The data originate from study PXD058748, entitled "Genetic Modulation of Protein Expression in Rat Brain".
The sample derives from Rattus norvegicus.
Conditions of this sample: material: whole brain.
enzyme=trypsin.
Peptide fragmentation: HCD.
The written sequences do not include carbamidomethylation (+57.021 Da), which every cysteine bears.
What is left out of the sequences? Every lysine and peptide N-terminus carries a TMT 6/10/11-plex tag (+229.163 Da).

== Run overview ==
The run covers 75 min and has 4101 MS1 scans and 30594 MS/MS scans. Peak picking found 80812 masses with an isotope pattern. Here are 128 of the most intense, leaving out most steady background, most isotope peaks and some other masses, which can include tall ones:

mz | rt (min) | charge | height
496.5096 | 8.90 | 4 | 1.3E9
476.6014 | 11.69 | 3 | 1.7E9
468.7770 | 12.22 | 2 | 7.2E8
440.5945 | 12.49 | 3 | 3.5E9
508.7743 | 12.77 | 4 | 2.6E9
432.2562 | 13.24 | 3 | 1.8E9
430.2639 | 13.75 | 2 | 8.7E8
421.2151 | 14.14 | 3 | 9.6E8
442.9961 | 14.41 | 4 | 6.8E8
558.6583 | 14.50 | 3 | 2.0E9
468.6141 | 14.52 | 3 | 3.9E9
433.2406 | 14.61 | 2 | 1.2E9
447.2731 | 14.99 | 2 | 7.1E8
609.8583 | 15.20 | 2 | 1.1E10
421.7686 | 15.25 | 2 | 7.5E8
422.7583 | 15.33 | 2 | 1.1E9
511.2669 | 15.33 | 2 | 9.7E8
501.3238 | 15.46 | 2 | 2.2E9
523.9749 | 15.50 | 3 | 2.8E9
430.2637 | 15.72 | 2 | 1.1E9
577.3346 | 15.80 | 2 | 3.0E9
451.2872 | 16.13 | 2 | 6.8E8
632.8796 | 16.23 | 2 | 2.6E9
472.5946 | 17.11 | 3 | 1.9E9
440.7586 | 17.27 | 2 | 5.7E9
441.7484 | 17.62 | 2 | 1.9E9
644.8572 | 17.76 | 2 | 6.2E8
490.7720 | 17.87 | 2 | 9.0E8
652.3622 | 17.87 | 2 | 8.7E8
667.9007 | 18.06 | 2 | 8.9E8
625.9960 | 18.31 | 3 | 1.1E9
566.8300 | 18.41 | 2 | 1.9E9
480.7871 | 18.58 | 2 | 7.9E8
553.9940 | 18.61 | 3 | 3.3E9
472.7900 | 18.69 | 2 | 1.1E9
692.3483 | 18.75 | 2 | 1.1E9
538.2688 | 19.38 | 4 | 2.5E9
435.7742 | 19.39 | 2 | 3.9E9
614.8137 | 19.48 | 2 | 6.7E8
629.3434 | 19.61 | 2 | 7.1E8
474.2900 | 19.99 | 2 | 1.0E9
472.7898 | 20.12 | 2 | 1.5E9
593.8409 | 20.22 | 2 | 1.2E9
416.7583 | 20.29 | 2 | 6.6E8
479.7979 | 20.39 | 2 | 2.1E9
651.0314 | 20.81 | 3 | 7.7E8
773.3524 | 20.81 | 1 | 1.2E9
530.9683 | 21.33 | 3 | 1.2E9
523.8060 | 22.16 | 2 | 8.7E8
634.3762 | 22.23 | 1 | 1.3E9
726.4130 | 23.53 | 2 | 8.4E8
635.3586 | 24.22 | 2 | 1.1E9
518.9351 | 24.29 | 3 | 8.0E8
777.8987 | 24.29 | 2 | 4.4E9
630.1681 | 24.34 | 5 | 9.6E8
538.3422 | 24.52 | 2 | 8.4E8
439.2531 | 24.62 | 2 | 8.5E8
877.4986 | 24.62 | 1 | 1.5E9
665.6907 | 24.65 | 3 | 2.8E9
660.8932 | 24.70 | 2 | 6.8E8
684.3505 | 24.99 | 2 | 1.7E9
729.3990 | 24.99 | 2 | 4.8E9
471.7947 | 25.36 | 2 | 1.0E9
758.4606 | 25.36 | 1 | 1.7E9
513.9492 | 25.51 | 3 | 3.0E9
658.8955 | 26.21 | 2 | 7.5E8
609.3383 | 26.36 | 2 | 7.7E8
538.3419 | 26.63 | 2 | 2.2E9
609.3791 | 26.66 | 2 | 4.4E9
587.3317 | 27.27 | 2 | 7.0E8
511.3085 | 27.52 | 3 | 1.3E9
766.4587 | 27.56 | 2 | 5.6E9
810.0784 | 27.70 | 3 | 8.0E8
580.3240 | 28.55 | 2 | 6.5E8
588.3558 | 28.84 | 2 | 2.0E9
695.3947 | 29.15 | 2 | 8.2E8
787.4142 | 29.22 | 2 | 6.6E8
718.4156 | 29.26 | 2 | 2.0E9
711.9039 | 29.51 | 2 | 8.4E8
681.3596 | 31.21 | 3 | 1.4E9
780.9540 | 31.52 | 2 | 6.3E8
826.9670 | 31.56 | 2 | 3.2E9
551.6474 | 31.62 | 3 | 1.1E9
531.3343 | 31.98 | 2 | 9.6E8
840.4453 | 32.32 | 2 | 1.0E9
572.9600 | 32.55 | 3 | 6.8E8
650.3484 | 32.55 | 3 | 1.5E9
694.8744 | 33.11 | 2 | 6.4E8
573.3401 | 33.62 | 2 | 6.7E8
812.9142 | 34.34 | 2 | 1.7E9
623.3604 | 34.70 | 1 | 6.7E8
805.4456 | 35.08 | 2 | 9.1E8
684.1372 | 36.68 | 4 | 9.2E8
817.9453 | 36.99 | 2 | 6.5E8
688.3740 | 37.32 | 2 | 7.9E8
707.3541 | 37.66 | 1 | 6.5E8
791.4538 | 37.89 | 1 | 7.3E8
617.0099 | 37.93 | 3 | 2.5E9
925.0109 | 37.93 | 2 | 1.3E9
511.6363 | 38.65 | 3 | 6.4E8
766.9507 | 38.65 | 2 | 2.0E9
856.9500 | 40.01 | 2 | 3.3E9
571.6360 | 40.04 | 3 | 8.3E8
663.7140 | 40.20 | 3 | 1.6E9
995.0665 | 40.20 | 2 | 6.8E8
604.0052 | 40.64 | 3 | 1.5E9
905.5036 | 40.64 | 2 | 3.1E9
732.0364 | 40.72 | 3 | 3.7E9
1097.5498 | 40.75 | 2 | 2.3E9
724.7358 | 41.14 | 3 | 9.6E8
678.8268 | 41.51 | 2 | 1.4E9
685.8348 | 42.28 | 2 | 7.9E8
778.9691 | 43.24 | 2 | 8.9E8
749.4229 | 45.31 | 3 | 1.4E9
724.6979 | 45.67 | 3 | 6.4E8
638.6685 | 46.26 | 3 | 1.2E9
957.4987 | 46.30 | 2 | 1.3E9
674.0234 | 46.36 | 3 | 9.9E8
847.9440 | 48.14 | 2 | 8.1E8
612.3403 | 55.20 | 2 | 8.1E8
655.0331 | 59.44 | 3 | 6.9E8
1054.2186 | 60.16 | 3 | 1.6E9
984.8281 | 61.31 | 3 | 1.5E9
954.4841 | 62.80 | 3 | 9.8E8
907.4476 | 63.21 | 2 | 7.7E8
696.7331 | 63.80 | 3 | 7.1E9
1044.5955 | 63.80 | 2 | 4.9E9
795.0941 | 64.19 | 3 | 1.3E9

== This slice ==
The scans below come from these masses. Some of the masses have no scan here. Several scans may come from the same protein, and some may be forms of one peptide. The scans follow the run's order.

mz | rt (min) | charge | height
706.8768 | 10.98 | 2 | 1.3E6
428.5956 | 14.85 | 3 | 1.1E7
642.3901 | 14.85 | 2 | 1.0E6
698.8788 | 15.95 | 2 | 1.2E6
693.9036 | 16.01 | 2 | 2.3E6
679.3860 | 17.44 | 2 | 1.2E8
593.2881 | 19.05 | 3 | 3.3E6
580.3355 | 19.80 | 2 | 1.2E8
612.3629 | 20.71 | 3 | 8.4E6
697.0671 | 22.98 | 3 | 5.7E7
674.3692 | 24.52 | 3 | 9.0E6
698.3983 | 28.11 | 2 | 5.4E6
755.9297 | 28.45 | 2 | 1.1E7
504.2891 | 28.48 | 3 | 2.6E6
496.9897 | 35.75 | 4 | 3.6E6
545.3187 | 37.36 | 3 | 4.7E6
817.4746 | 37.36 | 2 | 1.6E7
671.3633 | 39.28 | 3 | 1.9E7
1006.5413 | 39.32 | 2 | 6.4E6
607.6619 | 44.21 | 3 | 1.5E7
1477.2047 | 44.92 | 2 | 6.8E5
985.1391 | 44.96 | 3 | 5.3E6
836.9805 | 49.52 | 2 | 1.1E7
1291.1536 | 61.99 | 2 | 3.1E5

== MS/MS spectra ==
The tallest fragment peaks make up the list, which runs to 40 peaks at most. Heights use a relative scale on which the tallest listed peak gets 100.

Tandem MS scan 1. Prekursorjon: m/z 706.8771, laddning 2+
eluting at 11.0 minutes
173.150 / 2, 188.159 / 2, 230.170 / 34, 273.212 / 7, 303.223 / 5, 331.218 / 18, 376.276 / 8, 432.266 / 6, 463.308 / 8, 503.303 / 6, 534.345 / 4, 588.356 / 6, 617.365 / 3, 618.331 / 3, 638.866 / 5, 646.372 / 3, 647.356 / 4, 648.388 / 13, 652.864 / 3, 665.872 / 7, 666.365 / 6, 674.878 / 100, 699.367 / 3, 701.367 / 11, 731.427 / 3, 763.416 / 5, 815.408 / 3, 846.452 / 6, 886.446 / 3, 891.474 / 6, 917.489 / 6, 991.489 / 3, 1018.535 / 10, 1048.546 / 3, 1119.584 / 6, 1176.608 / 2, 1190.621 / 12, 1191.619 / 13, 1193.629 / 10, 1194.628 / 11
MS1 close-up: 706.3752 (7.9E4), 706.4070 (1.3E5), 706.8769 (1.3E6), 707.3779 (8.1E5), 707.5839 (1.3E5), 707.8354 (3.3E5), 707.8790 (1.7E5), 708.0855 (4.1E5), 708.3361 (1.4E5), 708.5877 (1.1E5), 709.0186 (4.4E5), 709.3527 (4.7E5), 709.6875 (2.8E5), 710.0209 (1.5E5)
Peak identities: y1 +K at 376.276; y4 +SNA at 648.388; b4 at 618.331; y5-CH4SO at 731.427; y8-CH4SO at 1048.546; b5-CH4SO at 701.367; a1 at 273.212; p-CH4SO++ at 674.878; whole tag at 230.170
Ranking:
- ASTEM[Oxidation]SNAK [0.90]
Source protein: Biorientation of chromosomes in cell division 1-like 1 (Bod1l1, M0RC54)

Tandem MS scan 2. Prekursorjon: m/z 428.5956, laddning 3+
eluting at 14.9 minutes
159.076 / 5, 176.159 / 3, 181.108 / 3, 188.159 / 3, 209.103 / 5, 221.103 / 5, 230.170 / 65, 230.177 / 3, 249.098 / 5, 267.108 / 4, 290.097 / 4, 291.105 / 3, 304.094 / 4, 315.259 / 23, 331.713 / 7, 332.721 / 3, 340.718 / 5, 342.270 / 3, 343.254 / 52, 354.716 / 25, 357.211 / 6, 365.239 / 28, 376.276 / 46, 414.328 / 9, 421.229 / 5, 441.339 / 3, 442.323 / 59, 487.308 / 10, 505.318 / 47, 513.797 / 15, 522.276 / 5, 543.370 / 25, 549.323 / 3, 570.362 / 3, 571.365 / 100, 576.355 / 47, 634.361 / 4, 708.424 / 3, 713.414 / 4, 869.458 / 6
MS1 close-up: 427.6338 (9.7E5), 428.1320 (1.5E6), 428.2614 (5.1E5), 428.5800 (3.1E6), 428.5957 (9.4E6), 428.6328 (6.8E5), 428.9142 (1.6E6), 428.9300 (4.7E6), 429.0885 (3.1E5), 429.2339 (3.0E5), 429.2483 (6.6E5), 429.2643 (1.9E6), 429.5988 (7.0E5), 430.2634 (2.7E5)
Peak identities: y1 +K at 376.276; y2 +E at 505.318; y3 +A at 576.355; y4 +H at 713.414; y4++ at 357.211; b1 +I at 343.254; b2 +V at 442.323; b3 +E at 571.365; b4 +H at 708.424; b4++ at 354.716; y2-H2O at 487.308; a1 at 315.259; a2 at 414.328; a3 at 543.370; int. HA-CO at 181.108; int. HA at 209.103; int. EH-H2O at 249.098; int. EH at 267.108; whole tag at 230.170
Ranking:
- IVEHAEK [0.99]
Source protein: Elongation factor-like GTPase 1 (Efl1, A6JCK4)

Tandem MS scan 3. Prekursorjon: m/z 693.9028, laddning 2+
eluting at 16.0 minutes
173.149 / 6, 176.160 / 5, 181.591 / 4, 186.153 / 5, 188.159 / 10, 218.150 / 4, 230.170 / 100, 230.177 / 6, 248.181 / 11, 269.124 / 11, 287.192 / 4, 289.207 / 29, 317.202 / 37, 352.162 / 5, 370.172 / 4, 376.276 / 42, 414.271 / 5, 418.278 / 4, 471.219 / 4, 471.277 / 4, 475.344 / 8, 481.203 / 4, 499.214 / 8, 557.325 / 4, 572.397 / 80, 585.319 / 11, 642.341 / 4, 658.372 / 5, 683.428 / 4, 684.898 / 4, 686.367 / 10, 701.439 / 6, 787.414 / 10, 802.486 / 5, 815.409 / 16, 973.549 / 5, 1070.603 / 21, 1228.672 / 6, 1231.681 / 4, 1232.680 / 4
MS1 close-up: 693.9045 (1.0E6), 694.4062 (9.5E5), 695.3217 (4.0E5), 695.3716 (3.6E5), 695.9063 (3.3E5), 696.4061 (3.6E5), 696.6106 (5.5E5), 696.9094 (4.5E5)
Peak identities: y1 +K at 376.276; y2 +V at 475.344; y3 +P at 572.397; y4 +E at 701.439; y5 +T at 802.486; y7 +GN at 973.549; y8 +P at 1070.603; b1 +S at 317.202; b3 +PG at 471.277; b4 +N at 585.319; b5 +T at 686.367; b6 +E at 815.409; y4-H2O at 683.428; a1 at 289.207; a4 at 557.325; a5 at 658.372; a6 at 787.414; p-H2O++ at 684.898; int. PGN at 269.124; int. PGNT at 370.172; int. PGNTE at 499.214; whole tag at 230.170
Ranking:
- SPGNTEPVK [0.99]
Source protein: Pre-rRNA-processing protein TSR1 homolog (Tsr1, D3ZEM8)

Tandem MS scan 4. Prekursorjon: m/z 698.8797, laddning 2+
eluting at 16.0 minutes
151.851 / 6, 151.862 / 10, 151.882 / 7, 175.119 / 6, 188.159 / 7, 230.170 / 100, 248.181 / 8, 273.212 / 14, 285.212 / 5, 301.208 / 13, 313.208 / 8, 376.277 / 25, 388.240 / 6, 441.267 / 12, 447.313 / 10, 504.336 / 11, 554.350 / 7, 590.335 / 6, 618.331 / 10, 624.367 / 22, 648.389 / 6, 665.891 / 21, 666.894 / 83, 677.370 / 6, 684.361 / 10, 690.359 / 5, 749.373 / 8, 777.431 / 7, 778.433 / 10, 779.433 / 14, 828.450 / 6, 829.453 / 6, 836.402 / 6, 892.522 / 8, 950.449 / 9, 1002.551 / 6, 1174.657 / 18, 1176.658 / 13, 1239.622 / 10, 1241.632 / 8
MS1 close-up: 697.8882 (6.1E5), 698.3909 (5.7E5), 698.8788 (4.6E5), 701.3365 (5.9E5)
Compared with scan 1, this peptide measures about 15.99 Da lighter. Recurring here: that scan's b4, y1 and y4.
Peak identities: y1 +K at 376.277; y2 +A at 447.313; y4 +SN at 648.389; y5 +M at 779.433; b1 +A at 301.208; b2 +S at 388.240; b4 +TE at 618.331; b5 +M at 749.373; b6 +S at 836.402; b7 +N at 950.449; a1 at 273.212; a4 at 590.335; whole tag at 230.170
Ranking:
- ASTEMSNAK [0.99]
Source protein: Biorientation of chromosomes in cell division 1-like 1 (Bod1l1, M0RC54)

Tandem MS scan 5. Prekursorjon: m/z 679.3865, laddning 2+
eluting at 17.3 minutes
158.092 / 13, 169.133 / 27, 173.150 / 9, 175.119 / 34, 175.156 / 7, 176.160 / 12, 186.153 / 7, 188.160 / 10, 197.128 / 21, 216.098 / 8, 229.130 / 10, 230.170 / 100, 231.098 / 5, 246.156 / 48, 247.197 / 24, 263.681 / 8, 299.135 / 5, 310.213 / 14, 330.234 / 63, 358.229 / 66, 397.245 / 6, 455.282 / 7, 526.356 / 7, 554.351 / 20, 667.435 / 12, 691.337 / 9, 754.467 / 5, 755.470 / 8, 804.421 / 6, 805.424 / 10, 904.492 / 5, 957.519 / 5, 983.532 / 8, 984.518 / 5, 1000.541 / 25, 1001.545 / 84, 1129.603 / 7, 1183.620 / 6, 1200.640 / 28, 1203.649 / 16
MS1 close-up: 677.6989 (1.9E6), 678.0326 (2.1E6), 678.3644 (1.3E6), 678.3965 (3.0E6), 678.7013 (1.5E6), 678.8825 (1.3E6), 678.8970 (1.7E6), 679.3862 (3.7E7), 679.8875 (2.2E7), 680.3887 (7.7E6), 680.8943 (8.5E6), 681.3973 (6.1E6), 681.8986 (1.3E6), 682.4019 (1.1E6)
Peak identities: y1 +R at 175.119; y2 +A at 246.156; y6 at 691.337; y7 +L at 804.421; y9 +PV at 1000.541; b1 +Q at 358.229; b2 +P at 455.282; b3 +V at 554.351; b4 +L at 667.435; b5 +S at 754.467; y1-NH3 at 158.092; y2-NH3 at 229.130; a1 at 330.234; a3 at 526.356; int. PV-CO at 169.133; int. PV at 197.128; int. SQ at 216.098; int. TE at 231.098; int. PVL at 310.213; int. PVLS at 397.245; whole tag at 230.170
Ranking:
- QPVLSQTEAR [0.99]
Source protein: Proteasome subunit beta type-4 (Psmb4, P34067)

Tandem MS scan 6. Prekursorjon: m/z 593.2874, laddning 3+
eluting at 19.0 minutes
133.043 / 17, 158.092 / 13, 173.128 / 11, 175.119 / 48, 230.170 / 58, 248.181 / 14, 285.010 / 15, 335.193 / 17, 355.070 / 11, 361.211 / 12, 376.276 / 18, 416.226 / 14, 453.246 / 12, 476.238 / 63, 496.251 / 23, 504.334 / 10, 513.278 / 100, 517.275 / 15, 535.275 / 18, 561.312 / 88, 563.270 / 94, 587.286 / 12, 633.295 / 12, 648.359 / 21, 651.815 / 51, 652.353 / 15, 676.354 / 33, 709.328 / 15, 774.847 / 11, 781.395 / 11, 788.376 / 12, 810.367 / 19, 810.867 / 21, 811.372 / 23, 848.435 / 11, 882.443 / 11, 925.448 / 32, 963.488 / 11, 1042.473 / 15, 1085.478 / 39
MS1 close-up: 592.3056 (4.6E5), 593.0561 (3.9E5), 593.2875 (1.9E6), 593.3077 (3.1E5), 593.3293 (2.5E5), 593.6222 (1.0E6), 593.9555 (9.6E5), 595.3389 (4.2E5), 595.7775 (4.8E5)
Peak identities: y1 +R at 175.119; y4 +GPS at 416.226; y5 +P at 513.278; y6++ +R at 335.193; y12++ at 651.815; y13++ +D at 709.328; b1 +M at 361.211; b2 +D at 476.238; b3 +S at 563.270; b4 +I at 676.354; b9++ at 633.295; y1-NH3 at 158.092; y5-NH3 at 496.251; y6-NH3 at 652.353; y7-NH3 at 781.395; y9-NH3 at 925.448; y10-NH3 at 1085.478; a3 at 535.275; a4 at 648.359; p-H2O+++ at 587.286; immonium C(cam) at 133.043; whole tag at 230.170
Ranking:
- MDSICGSERPGPSR [0.99]
Source protein: 17S U2 SnRNP complex component HTATSF1 (Htatsf1, A6KSQ2)

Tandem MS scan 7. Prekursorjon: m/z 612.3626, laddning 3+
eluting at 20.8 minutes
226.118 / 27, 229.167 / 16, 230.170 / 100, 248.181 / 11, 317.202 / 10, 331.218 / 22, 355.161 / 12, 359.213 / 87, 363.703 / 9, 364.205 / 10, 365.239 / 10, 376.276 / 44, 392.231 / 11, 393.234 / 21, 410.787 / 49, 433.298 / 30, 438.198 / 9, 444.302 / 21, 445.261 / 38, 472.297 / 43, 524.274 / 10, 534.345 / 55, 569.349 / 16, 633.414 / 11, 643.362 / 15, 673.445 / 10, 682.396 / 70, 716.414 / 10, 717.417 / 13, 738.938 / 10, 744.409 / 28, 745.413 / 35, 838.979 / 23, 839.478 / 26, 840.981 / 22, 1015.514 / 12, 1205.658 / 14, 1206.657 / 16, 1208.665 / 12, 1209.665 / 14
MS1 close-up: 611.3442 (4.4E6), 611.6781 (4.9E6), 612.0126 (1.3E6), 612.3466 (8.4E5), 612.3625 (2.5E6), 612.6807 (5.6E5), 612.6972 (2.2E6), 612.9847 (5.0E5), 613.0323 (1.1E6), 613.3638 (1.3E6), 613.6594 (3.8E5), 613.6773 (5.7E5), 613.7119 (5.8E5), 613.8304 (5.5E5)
Peak identities: y1 +K at 376.276; y3++ +SK at 410.787; y8++ at 682.396; y9++ +I at 738.938; b1 +E at 359.213; b2 +I at 472.297; b3 +P at 569.349; b7 at 1015.514; a1 at 331.218; a2 at 444.302; whole tag at 230.170
Ranking:
- EIPETTDSKK [0.99]
Source protein: 17S U2 SnRNP complex component HTATSF1 (Htatsf1, A6KSQ2)
Another precursor seems to contribute: SQPTTPQETVTGK (3+, m/z 611.34): y2 at 433.298; b2 at 445.261; y3 at 534.345; y4 at 633.414; b4 at 643.362; b5 at 744.409

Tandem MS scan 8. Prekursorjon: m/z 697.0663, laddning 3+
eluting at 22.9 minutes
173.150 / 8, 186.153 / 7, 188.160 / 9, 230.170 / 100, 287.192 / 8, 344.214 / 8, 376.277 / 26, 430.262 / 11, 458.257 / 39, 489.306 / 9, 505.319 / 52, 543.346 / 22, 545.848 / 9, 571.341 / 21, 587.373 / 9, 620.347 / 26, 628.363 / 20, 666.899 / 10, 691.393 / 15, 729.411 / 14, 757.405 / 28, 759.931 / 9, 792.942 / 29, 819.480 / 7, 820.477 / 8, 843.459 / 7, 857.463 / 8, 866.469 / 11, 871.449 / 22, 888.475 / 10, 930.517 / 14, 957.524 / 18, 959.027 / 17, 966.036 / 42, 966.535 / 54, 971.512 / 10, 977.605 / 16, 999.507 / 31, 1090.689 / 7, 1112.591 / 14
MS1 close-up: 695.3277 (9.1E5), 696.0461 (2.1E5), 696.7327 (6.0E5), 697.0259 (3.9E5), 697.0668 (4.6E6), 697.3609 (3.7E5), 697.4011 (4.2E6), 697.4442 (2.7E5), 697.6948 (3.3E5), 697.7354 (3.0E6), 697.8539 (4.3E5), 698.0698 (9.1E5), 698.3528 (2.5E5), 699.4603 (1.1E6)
Peak identities: y1 +K at 376.277; y2 +E at 505.319; y3 +D at 620.347; y4 +K at 977.605; y4++ at 489.306; y5 +I at 1090.689; y5++ at 545.848; y7++ +NQ at 666.899; y9++ +GE at 759.931; b1 +G at 287.192; b2 +G at 344.214; b3 +N at 458.257; b4 +L at 571.341; b5 +G at 628.363; b6 +E at 757.405; b7 +N at 871.449; b8 +Q at 999.507; b9 +I at 1112.591; b11++ +KD at 792.942; b12++ +E at 857.463; a3 at 430.262; a4 at 543.346; a6 at 729.411; a7 at 843.459; a8 at 971.512; p-NH3+++ at 691.393; whole tag at 230.170
Ranking:
- GGNLGENQIKDEK [0.99]
Source protein: Non-muscle caldesmon (Cald1, Q62736)

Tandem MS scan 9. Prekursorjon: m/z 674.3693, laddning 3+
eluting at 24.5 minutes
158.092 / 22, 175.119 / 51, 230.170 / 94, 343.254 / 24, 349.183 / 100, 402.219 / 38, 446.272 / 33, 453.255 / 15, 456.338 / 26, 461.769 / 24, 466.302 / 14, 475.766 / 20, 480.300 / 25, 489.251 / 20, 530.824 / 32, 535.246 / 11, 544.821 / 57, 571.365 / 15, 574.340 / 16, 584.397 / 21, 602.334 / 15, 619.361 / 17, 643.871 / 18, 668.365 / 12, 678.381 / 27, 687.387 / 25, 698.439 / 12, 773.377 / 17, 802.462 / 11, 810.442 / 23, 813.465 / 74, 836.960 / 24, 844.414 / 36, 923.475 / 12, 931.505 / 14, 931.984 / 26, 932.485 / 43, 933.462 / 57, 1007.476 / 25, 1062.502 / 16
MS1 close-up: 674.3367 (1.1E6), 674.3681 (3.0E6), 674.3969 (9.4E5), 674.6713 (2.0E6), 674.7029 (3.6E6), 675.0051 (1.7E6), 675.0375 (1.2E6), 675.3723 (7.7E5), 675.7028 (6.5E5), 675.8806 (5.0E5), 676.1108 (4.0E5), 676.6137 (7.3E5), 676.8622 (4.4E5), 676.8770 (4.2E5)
Peak identities: y1 +R at 175.119; y3 +SS at 349.183; y5 +AD at 535.246; y9 at 933.462; y10 +E at 1062.502; y13++ +SLK at 810.442; b2 +GD at 402.219; b3 +S at 489.251; b4 +L at 602.334; b5++ +K at 480.300; b6++ +E at 544.821; b8++ +PT at 643.871; b9++ +S at 687.387; b12++ +IAD at 836.960; y1-NH3 at 158.092; b9-H2O++ at 678.381; a4 at 574.340; p-H2O+++ at 668.365; whole tag at 230.170
Ranking:
- GDSLKEPTSIADSSR [0.99]
Source protein: Palmitoyltransferase ZDHHC5 (Zdhhc5, Q2THW7)

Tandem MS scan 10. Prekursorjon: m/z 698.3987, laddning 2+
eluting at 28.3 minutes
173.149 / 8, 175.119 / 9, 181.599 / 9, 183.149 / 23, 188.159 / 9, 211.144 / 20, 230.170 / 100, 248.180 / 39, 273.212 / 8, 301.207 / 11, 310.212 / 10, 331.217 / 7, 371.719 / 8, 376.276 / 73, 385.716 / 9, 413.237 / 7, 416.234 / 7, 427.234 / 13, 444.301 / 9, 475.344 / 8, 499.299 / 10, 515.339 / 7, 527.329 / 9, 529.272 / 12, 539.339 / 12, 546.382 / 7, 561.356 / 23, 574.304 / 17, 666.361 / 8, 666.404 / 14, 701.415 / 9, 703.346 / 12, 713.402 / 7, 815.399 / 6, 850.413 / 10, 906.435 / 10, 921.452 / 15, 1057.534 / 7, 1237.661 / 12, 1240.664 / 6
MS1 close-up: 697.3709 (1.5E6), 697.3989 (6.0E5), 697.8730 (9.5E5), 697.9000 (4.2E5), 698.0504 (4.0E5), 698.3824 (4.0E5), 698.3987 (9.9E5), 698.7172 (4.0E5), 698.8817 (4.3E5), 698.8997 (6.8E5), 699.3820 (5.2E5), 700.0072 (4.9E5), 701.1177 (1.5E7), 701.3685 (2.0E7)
Peak identities: y1 +K at 376.276; y2 +V at 475.344; y3 +A at 546.382; b1 +A at 301.207; b4 +TGD at 574.304; b5 +E at 703.346; b6 +F at 850.413; b7 +A at 921.452; a1 at 273.212; whole tag at 230.170
Ranking:
- ATGDEFAVK [0.99]
Source protein: Phosphorylase b kinase gamma catalytic chain, liver/testis isoform (Phkg2, P31325)

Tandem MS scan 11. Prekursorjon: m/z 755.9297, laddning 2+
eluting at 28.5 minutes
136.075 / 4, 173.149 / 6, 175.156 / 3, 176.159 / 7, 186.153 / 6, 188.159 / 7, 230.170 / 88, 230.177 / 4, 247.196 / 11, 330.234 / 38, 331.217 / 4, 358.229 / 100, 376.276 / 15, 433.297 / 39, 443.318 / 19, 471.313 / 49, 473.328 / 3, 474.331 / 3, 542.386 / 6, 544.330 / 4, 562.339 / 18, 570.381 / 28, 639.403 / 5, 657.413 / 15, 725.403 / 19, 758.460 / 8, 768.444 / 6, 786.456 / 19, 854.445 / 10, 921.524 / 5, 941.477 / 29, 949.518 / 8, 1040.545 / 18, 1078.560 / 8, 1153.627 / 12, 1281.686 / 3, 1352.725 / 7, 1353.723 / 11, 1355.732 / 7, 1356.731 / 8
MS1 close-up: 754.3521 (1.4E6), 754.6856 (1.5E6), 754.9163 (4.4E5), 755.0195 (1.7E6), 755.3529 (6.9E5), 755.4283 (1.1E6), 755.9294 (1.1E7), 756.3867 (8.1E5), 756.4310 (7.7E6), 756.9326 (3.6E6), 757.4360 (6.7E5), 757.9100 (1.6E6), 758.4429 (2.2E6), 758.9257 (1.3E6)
Peak identities: y1 +K at 376.276; y2 +G at 433.297; y3 +E at 562.339; y4 +Y at 725.403; y5 +E at 854.445; y6 +S at 941.477; y7 +V at 1040.545; y8 +I at 1153.627; b1 +Q at 358.229; b2 +I at 471.313; b3 +V at 570.381; b4 +S at 657.413; b5 +E at 786.456; b6 +Y at 949.518; b7 +E at 1078.560; y3-H2O at 544.330; b4-H2O at 639.403; b5-H2O at 768.444; a1 at 330.234; a2 at 443.318; a3 at 542.386; a5 at 758.460; a6 at 921.524; immonium Y at 136.075; whole tag at 230.170
Ranking:
- QIVSEYEGK [0.99]
Source protein: Coiled-coil domain-containing protein 93 (Ccdc93, Q5BJT7)

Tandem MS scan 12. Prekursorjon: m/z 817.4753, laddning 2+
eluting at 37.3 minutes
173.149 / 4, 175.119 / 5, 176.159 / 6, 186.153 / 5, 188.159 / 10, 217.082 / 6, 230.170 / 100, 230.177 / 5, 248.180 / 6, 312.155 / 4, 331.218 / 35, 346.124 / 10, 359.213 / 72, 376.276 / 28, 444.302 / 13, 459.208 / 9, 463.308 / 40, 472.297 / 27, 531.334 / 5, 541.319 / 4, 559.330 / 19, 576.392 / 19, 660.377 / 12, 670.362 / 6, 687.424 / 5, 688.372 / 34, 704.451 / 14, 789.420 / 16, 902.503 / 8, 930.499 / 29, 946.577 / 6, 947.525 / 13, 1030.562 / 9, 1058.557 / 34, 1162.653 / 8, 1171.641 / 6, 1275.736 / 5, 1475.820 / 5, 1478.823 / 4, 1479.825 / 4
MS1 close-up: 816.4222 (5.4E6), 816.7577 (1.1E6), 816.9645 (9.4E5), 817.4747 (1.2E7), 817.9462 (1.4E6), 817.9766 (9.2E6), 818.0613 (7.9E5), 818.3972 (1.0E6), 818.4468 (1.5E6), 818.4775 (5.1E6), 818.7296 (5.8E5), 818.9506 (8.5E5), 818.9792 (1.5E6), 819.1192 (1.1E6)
Peak identities: y1 +K at 376.276; y2 +S at 463.308; y3 +I at 576.392; y4 +Q at 704.451; y6 +EL at 946.577; y8 +SE at 1162.653; y9 +I at 1275.736; b1 +E at 359.213; b2 +I at 472.297; b3 +S at 559.330; b4 +E at 688.372; b6 +EL at 930.499; b7 +Q at 1058.557; b8 +I at 1171.641; y4-NH3 at 687.424; b3-H2O at 541.319; b4-H2O at 670.362; a1 at 331.218; a2 at 444.302; a3 at 531.334; a4 at 660.377; a6 at 902.503; a7 at 1030.562; int. SE at 217.082; int. SEE at 346.124; int. ISEE at 459.208; whole tag at 230.170
Ranking:
- EISEELQISK [0.99]
Source protein: RCG25289 (Epm2aip1, A6I3J2)

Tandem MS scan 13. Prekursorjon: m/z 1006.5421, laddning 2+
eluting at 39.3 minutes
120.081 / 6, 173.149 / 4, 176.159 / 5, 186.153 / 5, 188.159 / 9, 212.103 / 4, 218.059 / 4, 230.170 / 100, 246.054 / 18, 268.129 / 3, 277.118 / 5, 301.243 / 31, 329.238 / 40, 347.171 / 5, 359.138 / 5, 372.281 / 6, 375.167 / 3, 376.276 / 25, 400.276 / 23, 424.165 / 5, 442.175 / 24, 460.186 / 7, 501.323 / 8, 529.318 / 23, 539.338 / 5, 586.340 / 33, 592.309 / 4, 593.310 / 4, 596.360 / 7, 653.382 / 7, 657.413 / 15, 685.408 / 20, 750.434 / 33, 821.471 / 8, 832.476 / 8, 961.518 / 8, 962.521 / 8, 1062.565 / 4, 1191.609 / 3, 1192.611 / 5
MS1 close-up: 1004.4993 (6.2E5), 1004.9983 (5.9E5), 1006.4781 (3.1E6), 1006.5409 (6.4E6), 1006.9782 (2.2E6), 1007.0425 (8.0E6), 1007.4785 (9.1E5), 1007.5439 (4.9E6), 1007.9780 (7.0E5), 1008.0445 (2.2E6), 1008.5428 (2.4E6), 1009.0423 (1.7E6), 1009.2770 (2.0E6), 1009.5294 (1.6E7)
Peak identities: y1 +K at 376.276; y2 +Y at 539.338; y3 +G at 596.360; y4 +G at 653.382; y5 +P at 750.434; y6 +A at 821.471; b1 +V at 329.238; b2 +A at 400.276; b3 +E at 529.318; b4 +G at 586.340; b5 +V at 685.408; b6 +F at 832.476; b7 +E at 961.518; b8 +T at 1062.565; b9 +E at 1191.609; a1 at 301.243; a2 at 372.281; a3 at 501.323; a5 at 657.413; int. PGG at 212.103; int. FE at 277.118; int. PGGY at 375.167; immonium F at 120.081; whole tag at 230.170; b7 13C at 962.521
Ranking:
- VAEGVFETEAPGGYK [0.99]
Source protein: Glyoxalase domain-containing protein 4 (Glod4, Q5I0D1)

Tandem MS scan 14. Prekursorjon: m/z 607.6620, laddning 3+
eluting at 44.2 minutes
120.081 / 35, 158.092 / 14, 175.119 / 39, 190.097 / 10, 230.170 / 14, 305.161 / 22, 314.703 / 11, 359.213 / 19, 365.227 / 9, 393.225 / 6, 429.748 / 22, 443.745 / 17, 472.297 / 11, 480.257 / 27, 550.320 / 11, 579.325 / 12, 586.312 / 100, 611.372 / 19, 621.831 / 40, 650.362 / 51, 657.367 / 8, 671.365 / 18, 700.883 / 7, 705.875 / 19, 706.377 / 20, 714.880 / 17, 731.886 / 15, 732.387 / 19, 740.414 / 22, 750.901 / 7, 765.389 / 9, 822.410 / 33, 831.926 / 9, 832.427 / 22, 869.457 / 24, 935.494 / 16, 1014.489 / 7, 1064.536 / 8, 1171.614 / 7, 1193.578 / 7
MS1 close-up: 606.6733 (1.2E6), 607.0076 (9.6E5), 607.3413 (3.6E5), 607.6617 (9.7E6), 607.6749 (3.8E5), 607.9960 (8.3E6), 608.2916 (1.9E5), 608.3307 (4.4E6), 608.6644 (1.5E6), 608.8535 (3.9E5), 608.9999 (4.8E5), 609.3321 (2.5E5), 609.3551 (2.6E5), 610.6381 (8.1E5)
Peak identities: y1 +R at 175.119; y3 +AF at 393.225; y4 +S at 480.257; y5 +V at 579.325; y6 +A at 650.362; y7 +D at 765.389; y8 +G at 822.410; y9 +L at 935.494; y10 +E at 1064.536; y11 +E at 1193.578; y13++ +LR at 731.886; b1 +E at 359.213; b2 +L at 472.297; b3++ +R at 314.703; b5++ +EE at 443.745; b8 +LGD at 1171.614; b8++ at 586.312; b9++ +A at 621.831; b10++ +V at 671.365; b11++ +S at 714.880; y1-NH3 at 158.092; y2-NH3 at 305.161; b3-NH3 at 611.372; b4-NH3 at 740.414; b5-NH3 at 869.457; b11-H2O++ at 705.875; immonium F at 120.081; whole tag at 230.170; b11-H2O++ 13C at 706.377; y13++ 13C at 732.387
Ranking:
- ELREELGDAVSAFR [0.99]
Source protein: U8 snoRNA-decapping enzyme (Nudt16, G3V7P6)

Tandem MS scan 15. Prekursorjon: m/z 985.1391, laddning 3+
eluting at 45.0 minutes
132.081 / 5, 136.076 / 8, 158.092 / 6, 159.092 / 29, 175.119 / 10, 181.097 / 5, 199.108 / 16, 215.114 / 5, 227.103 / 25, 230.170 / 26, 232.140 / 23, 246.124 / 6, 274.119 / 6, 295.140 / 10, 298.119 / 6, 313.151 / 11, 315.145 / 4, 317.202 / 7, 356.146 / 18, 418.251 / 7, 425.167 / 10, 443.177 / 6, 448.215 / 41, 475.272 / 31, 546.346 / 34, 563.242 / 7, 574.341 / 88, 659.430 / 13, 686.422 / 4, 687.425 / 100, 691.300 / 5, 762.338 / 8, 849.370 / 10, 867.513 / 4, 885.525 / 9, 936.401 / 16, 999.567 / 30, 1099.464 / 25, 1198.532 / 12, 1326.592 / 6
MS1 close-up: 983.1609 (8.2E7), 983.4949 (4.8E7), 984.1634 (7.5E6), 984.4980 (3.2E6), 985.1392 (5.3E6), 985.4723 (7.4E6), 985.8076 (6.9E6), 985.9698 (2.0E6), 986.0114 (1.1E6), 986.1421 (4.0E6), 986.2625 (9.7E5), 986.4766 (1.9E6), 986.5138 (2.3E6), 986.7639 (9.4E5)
Peak identities: y1 +R at 175.119; y2 +G at 232.140; y3++ +E at 181.097; y4 +S at 448.215; y5 +D at 563.242; y6 +Q at 691.300; y7 +A at 762.338; y8 +S at 849.370; y9 +S at 936.401; y10 +Y at 1099.464; y11 +V at 1198.532; y12 +Q at 1326.592; b1 +S at 317.202; b2 +T at 418.251; b3 +G at 475.272; b4 +V at 574.341; b5 +L at 687.425; b7 +PT at 885.525; b8 +N at 999.567; y1-NH3 at 158.092; y2-NH3 at 215.114; b7-H2O at 867.513; a4 at 546.346; a5 at 659.430; int. PT at 199.108; int. PE at 227.103; int. SW-CO at 246.124; int. SW at 274.119; int. PTN-H2O at 295.140; int. PTN at 313.151; int. WQ at 315.145; int. PEE at 356.146; int. PEES at 443.177; immonium Y at 136.076; immonium W at 159.092; whole tag at 230.170
Ranking:
- STGVLPTNPEESWQVYSSAQDSEGR [0.99]
Source protein: Noelin (Olfm1, Q62609)

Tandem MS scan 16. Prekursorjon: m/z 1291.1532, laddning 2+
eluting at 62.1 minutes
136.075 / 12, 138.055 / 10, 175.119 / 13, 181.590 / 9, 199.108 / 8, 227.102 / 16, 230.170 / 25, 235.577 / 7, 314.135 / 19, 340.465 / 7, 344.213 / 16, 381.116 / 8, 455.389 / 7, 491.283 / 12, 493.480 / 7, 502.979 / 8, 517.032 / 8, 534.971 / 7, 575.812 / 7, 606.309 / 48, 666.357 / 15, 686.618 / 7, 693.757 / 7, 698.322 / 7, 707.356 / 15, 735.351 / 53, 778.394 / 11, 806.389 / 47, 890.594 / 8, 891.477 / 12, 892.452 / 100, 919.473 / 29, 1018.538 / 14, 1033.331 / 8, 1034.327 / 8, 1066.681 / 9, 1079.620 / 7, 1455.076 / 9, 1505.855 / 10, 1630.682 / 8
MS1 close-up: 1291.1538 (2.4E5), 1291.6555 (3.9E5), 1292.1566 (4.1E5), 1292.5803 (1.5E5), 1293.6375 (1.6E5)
Peak identities: y1 +R at 175.119; y5 at 666.357; y7 +PE at 892.452; b1 +N at 344.213; b2 +F at 491.283; b3 +D at 606.309; b4 +E at 735.351; b5 +A at 806.389; b6 +I at 919.473; b7 +V at 1018.538; a4 at 707.356; a5 at 778.394; a6 at 891.477; int. PE-CO at 199.108; int. PE at 227.102; int. PES at 314.135; immonium Y at 136.075; whole tag at 230.170
Ranking:
- NFDEAIVVDAASLDPESLYQR [0.99]
Source protein: A-kinase anchor protein 10, mitochondrial (Akap10, A0A8I6ABZ8)

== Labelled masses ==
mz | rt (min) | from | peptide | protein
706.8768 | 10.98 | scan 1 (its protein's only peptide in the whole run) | ASTEM[Oxidation]SNAK | Bod1l1 (rests on one peptide)
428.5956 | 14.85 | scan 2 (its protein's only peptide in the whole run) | IVEHAEK | Efl1 (rests on one peptide)
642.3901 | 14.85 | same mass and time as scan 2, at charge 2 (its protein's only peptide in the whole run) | IVEHAEK | Efl1 (rests on one peptide)
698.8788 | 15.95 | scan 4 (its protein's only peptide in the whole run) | ASTEMSNAK | Bod1l1 (rests on one peptide)
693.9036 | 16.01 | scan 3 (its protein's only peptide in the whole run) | SPGNTEPVK | Tsr1 (rests on one peptide)
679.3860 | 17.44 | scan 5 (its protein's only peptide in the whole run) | QPVLSQTEAR | Psmb4 (rests on one peptide)
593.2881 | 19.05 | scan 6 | MDSICGSERPGPSR | Htatsf1
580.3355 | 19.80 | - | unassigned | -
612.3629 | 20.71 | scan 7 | EIPETTDSKK | Htatsf1
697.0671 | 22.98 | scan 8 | GGNLGENQIKDEK | Cald1
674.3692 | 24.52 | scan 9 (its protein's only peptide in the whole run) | GDSLKEPTSIADSSR | Zdhhc5 (rests on one peptide)
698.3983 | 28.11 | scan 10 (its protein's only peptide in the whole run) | ATGDEFAVK | Phkg2 (rests on one peptide)
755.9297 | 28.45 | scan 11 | QIVSEYEGK | Ccdc93
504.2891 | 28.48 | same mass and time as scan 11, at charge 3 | QIVSEYEGK | Ccdc93
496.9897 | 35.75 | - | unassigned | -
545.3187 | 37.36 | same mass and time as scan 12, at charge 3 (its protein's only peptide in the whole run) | EISEELQISK | Epm2aip1 (rests on one peptide)
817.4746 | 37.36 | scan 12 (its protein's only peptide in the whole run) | EISEELQISK | Epm2aip1 (rests on one peptide)
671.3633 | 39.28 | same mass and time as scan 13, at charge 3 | VAEGVFETEAPGGYK | Glod4
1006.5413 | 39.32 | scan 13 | VAEGVFETEAPGGYK | Glod4
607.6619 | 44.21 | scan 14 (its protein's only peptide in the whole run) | ELREELGDAVSAFR | Nudt16 (rests on one peptide)
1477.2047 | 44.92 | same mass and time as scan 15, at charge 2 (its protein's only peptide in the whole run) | STGVLPTNPEESWQVYSSAQDSEGR | Olfm1 (rests on one peptide)
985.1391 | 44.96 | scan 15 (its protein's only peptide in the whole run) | STGVLPTNPEESWQVYSSAQDSEGR | Olfm1 (rests on one peptide)
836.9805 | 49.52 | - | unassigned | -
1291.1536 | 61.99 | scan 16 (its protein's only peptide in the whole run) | NFDEAIVVDAASLDPESLYQR | Akap10 (rests on one peptide)

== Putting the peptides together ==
- Scans 6 and 7: 2 peptides of 17S U2 SnRNP complex component HTATSF1 (Htatsf1, A6KSQ2). These scans cover residues 104-113 and 385-398 of its 776 residues.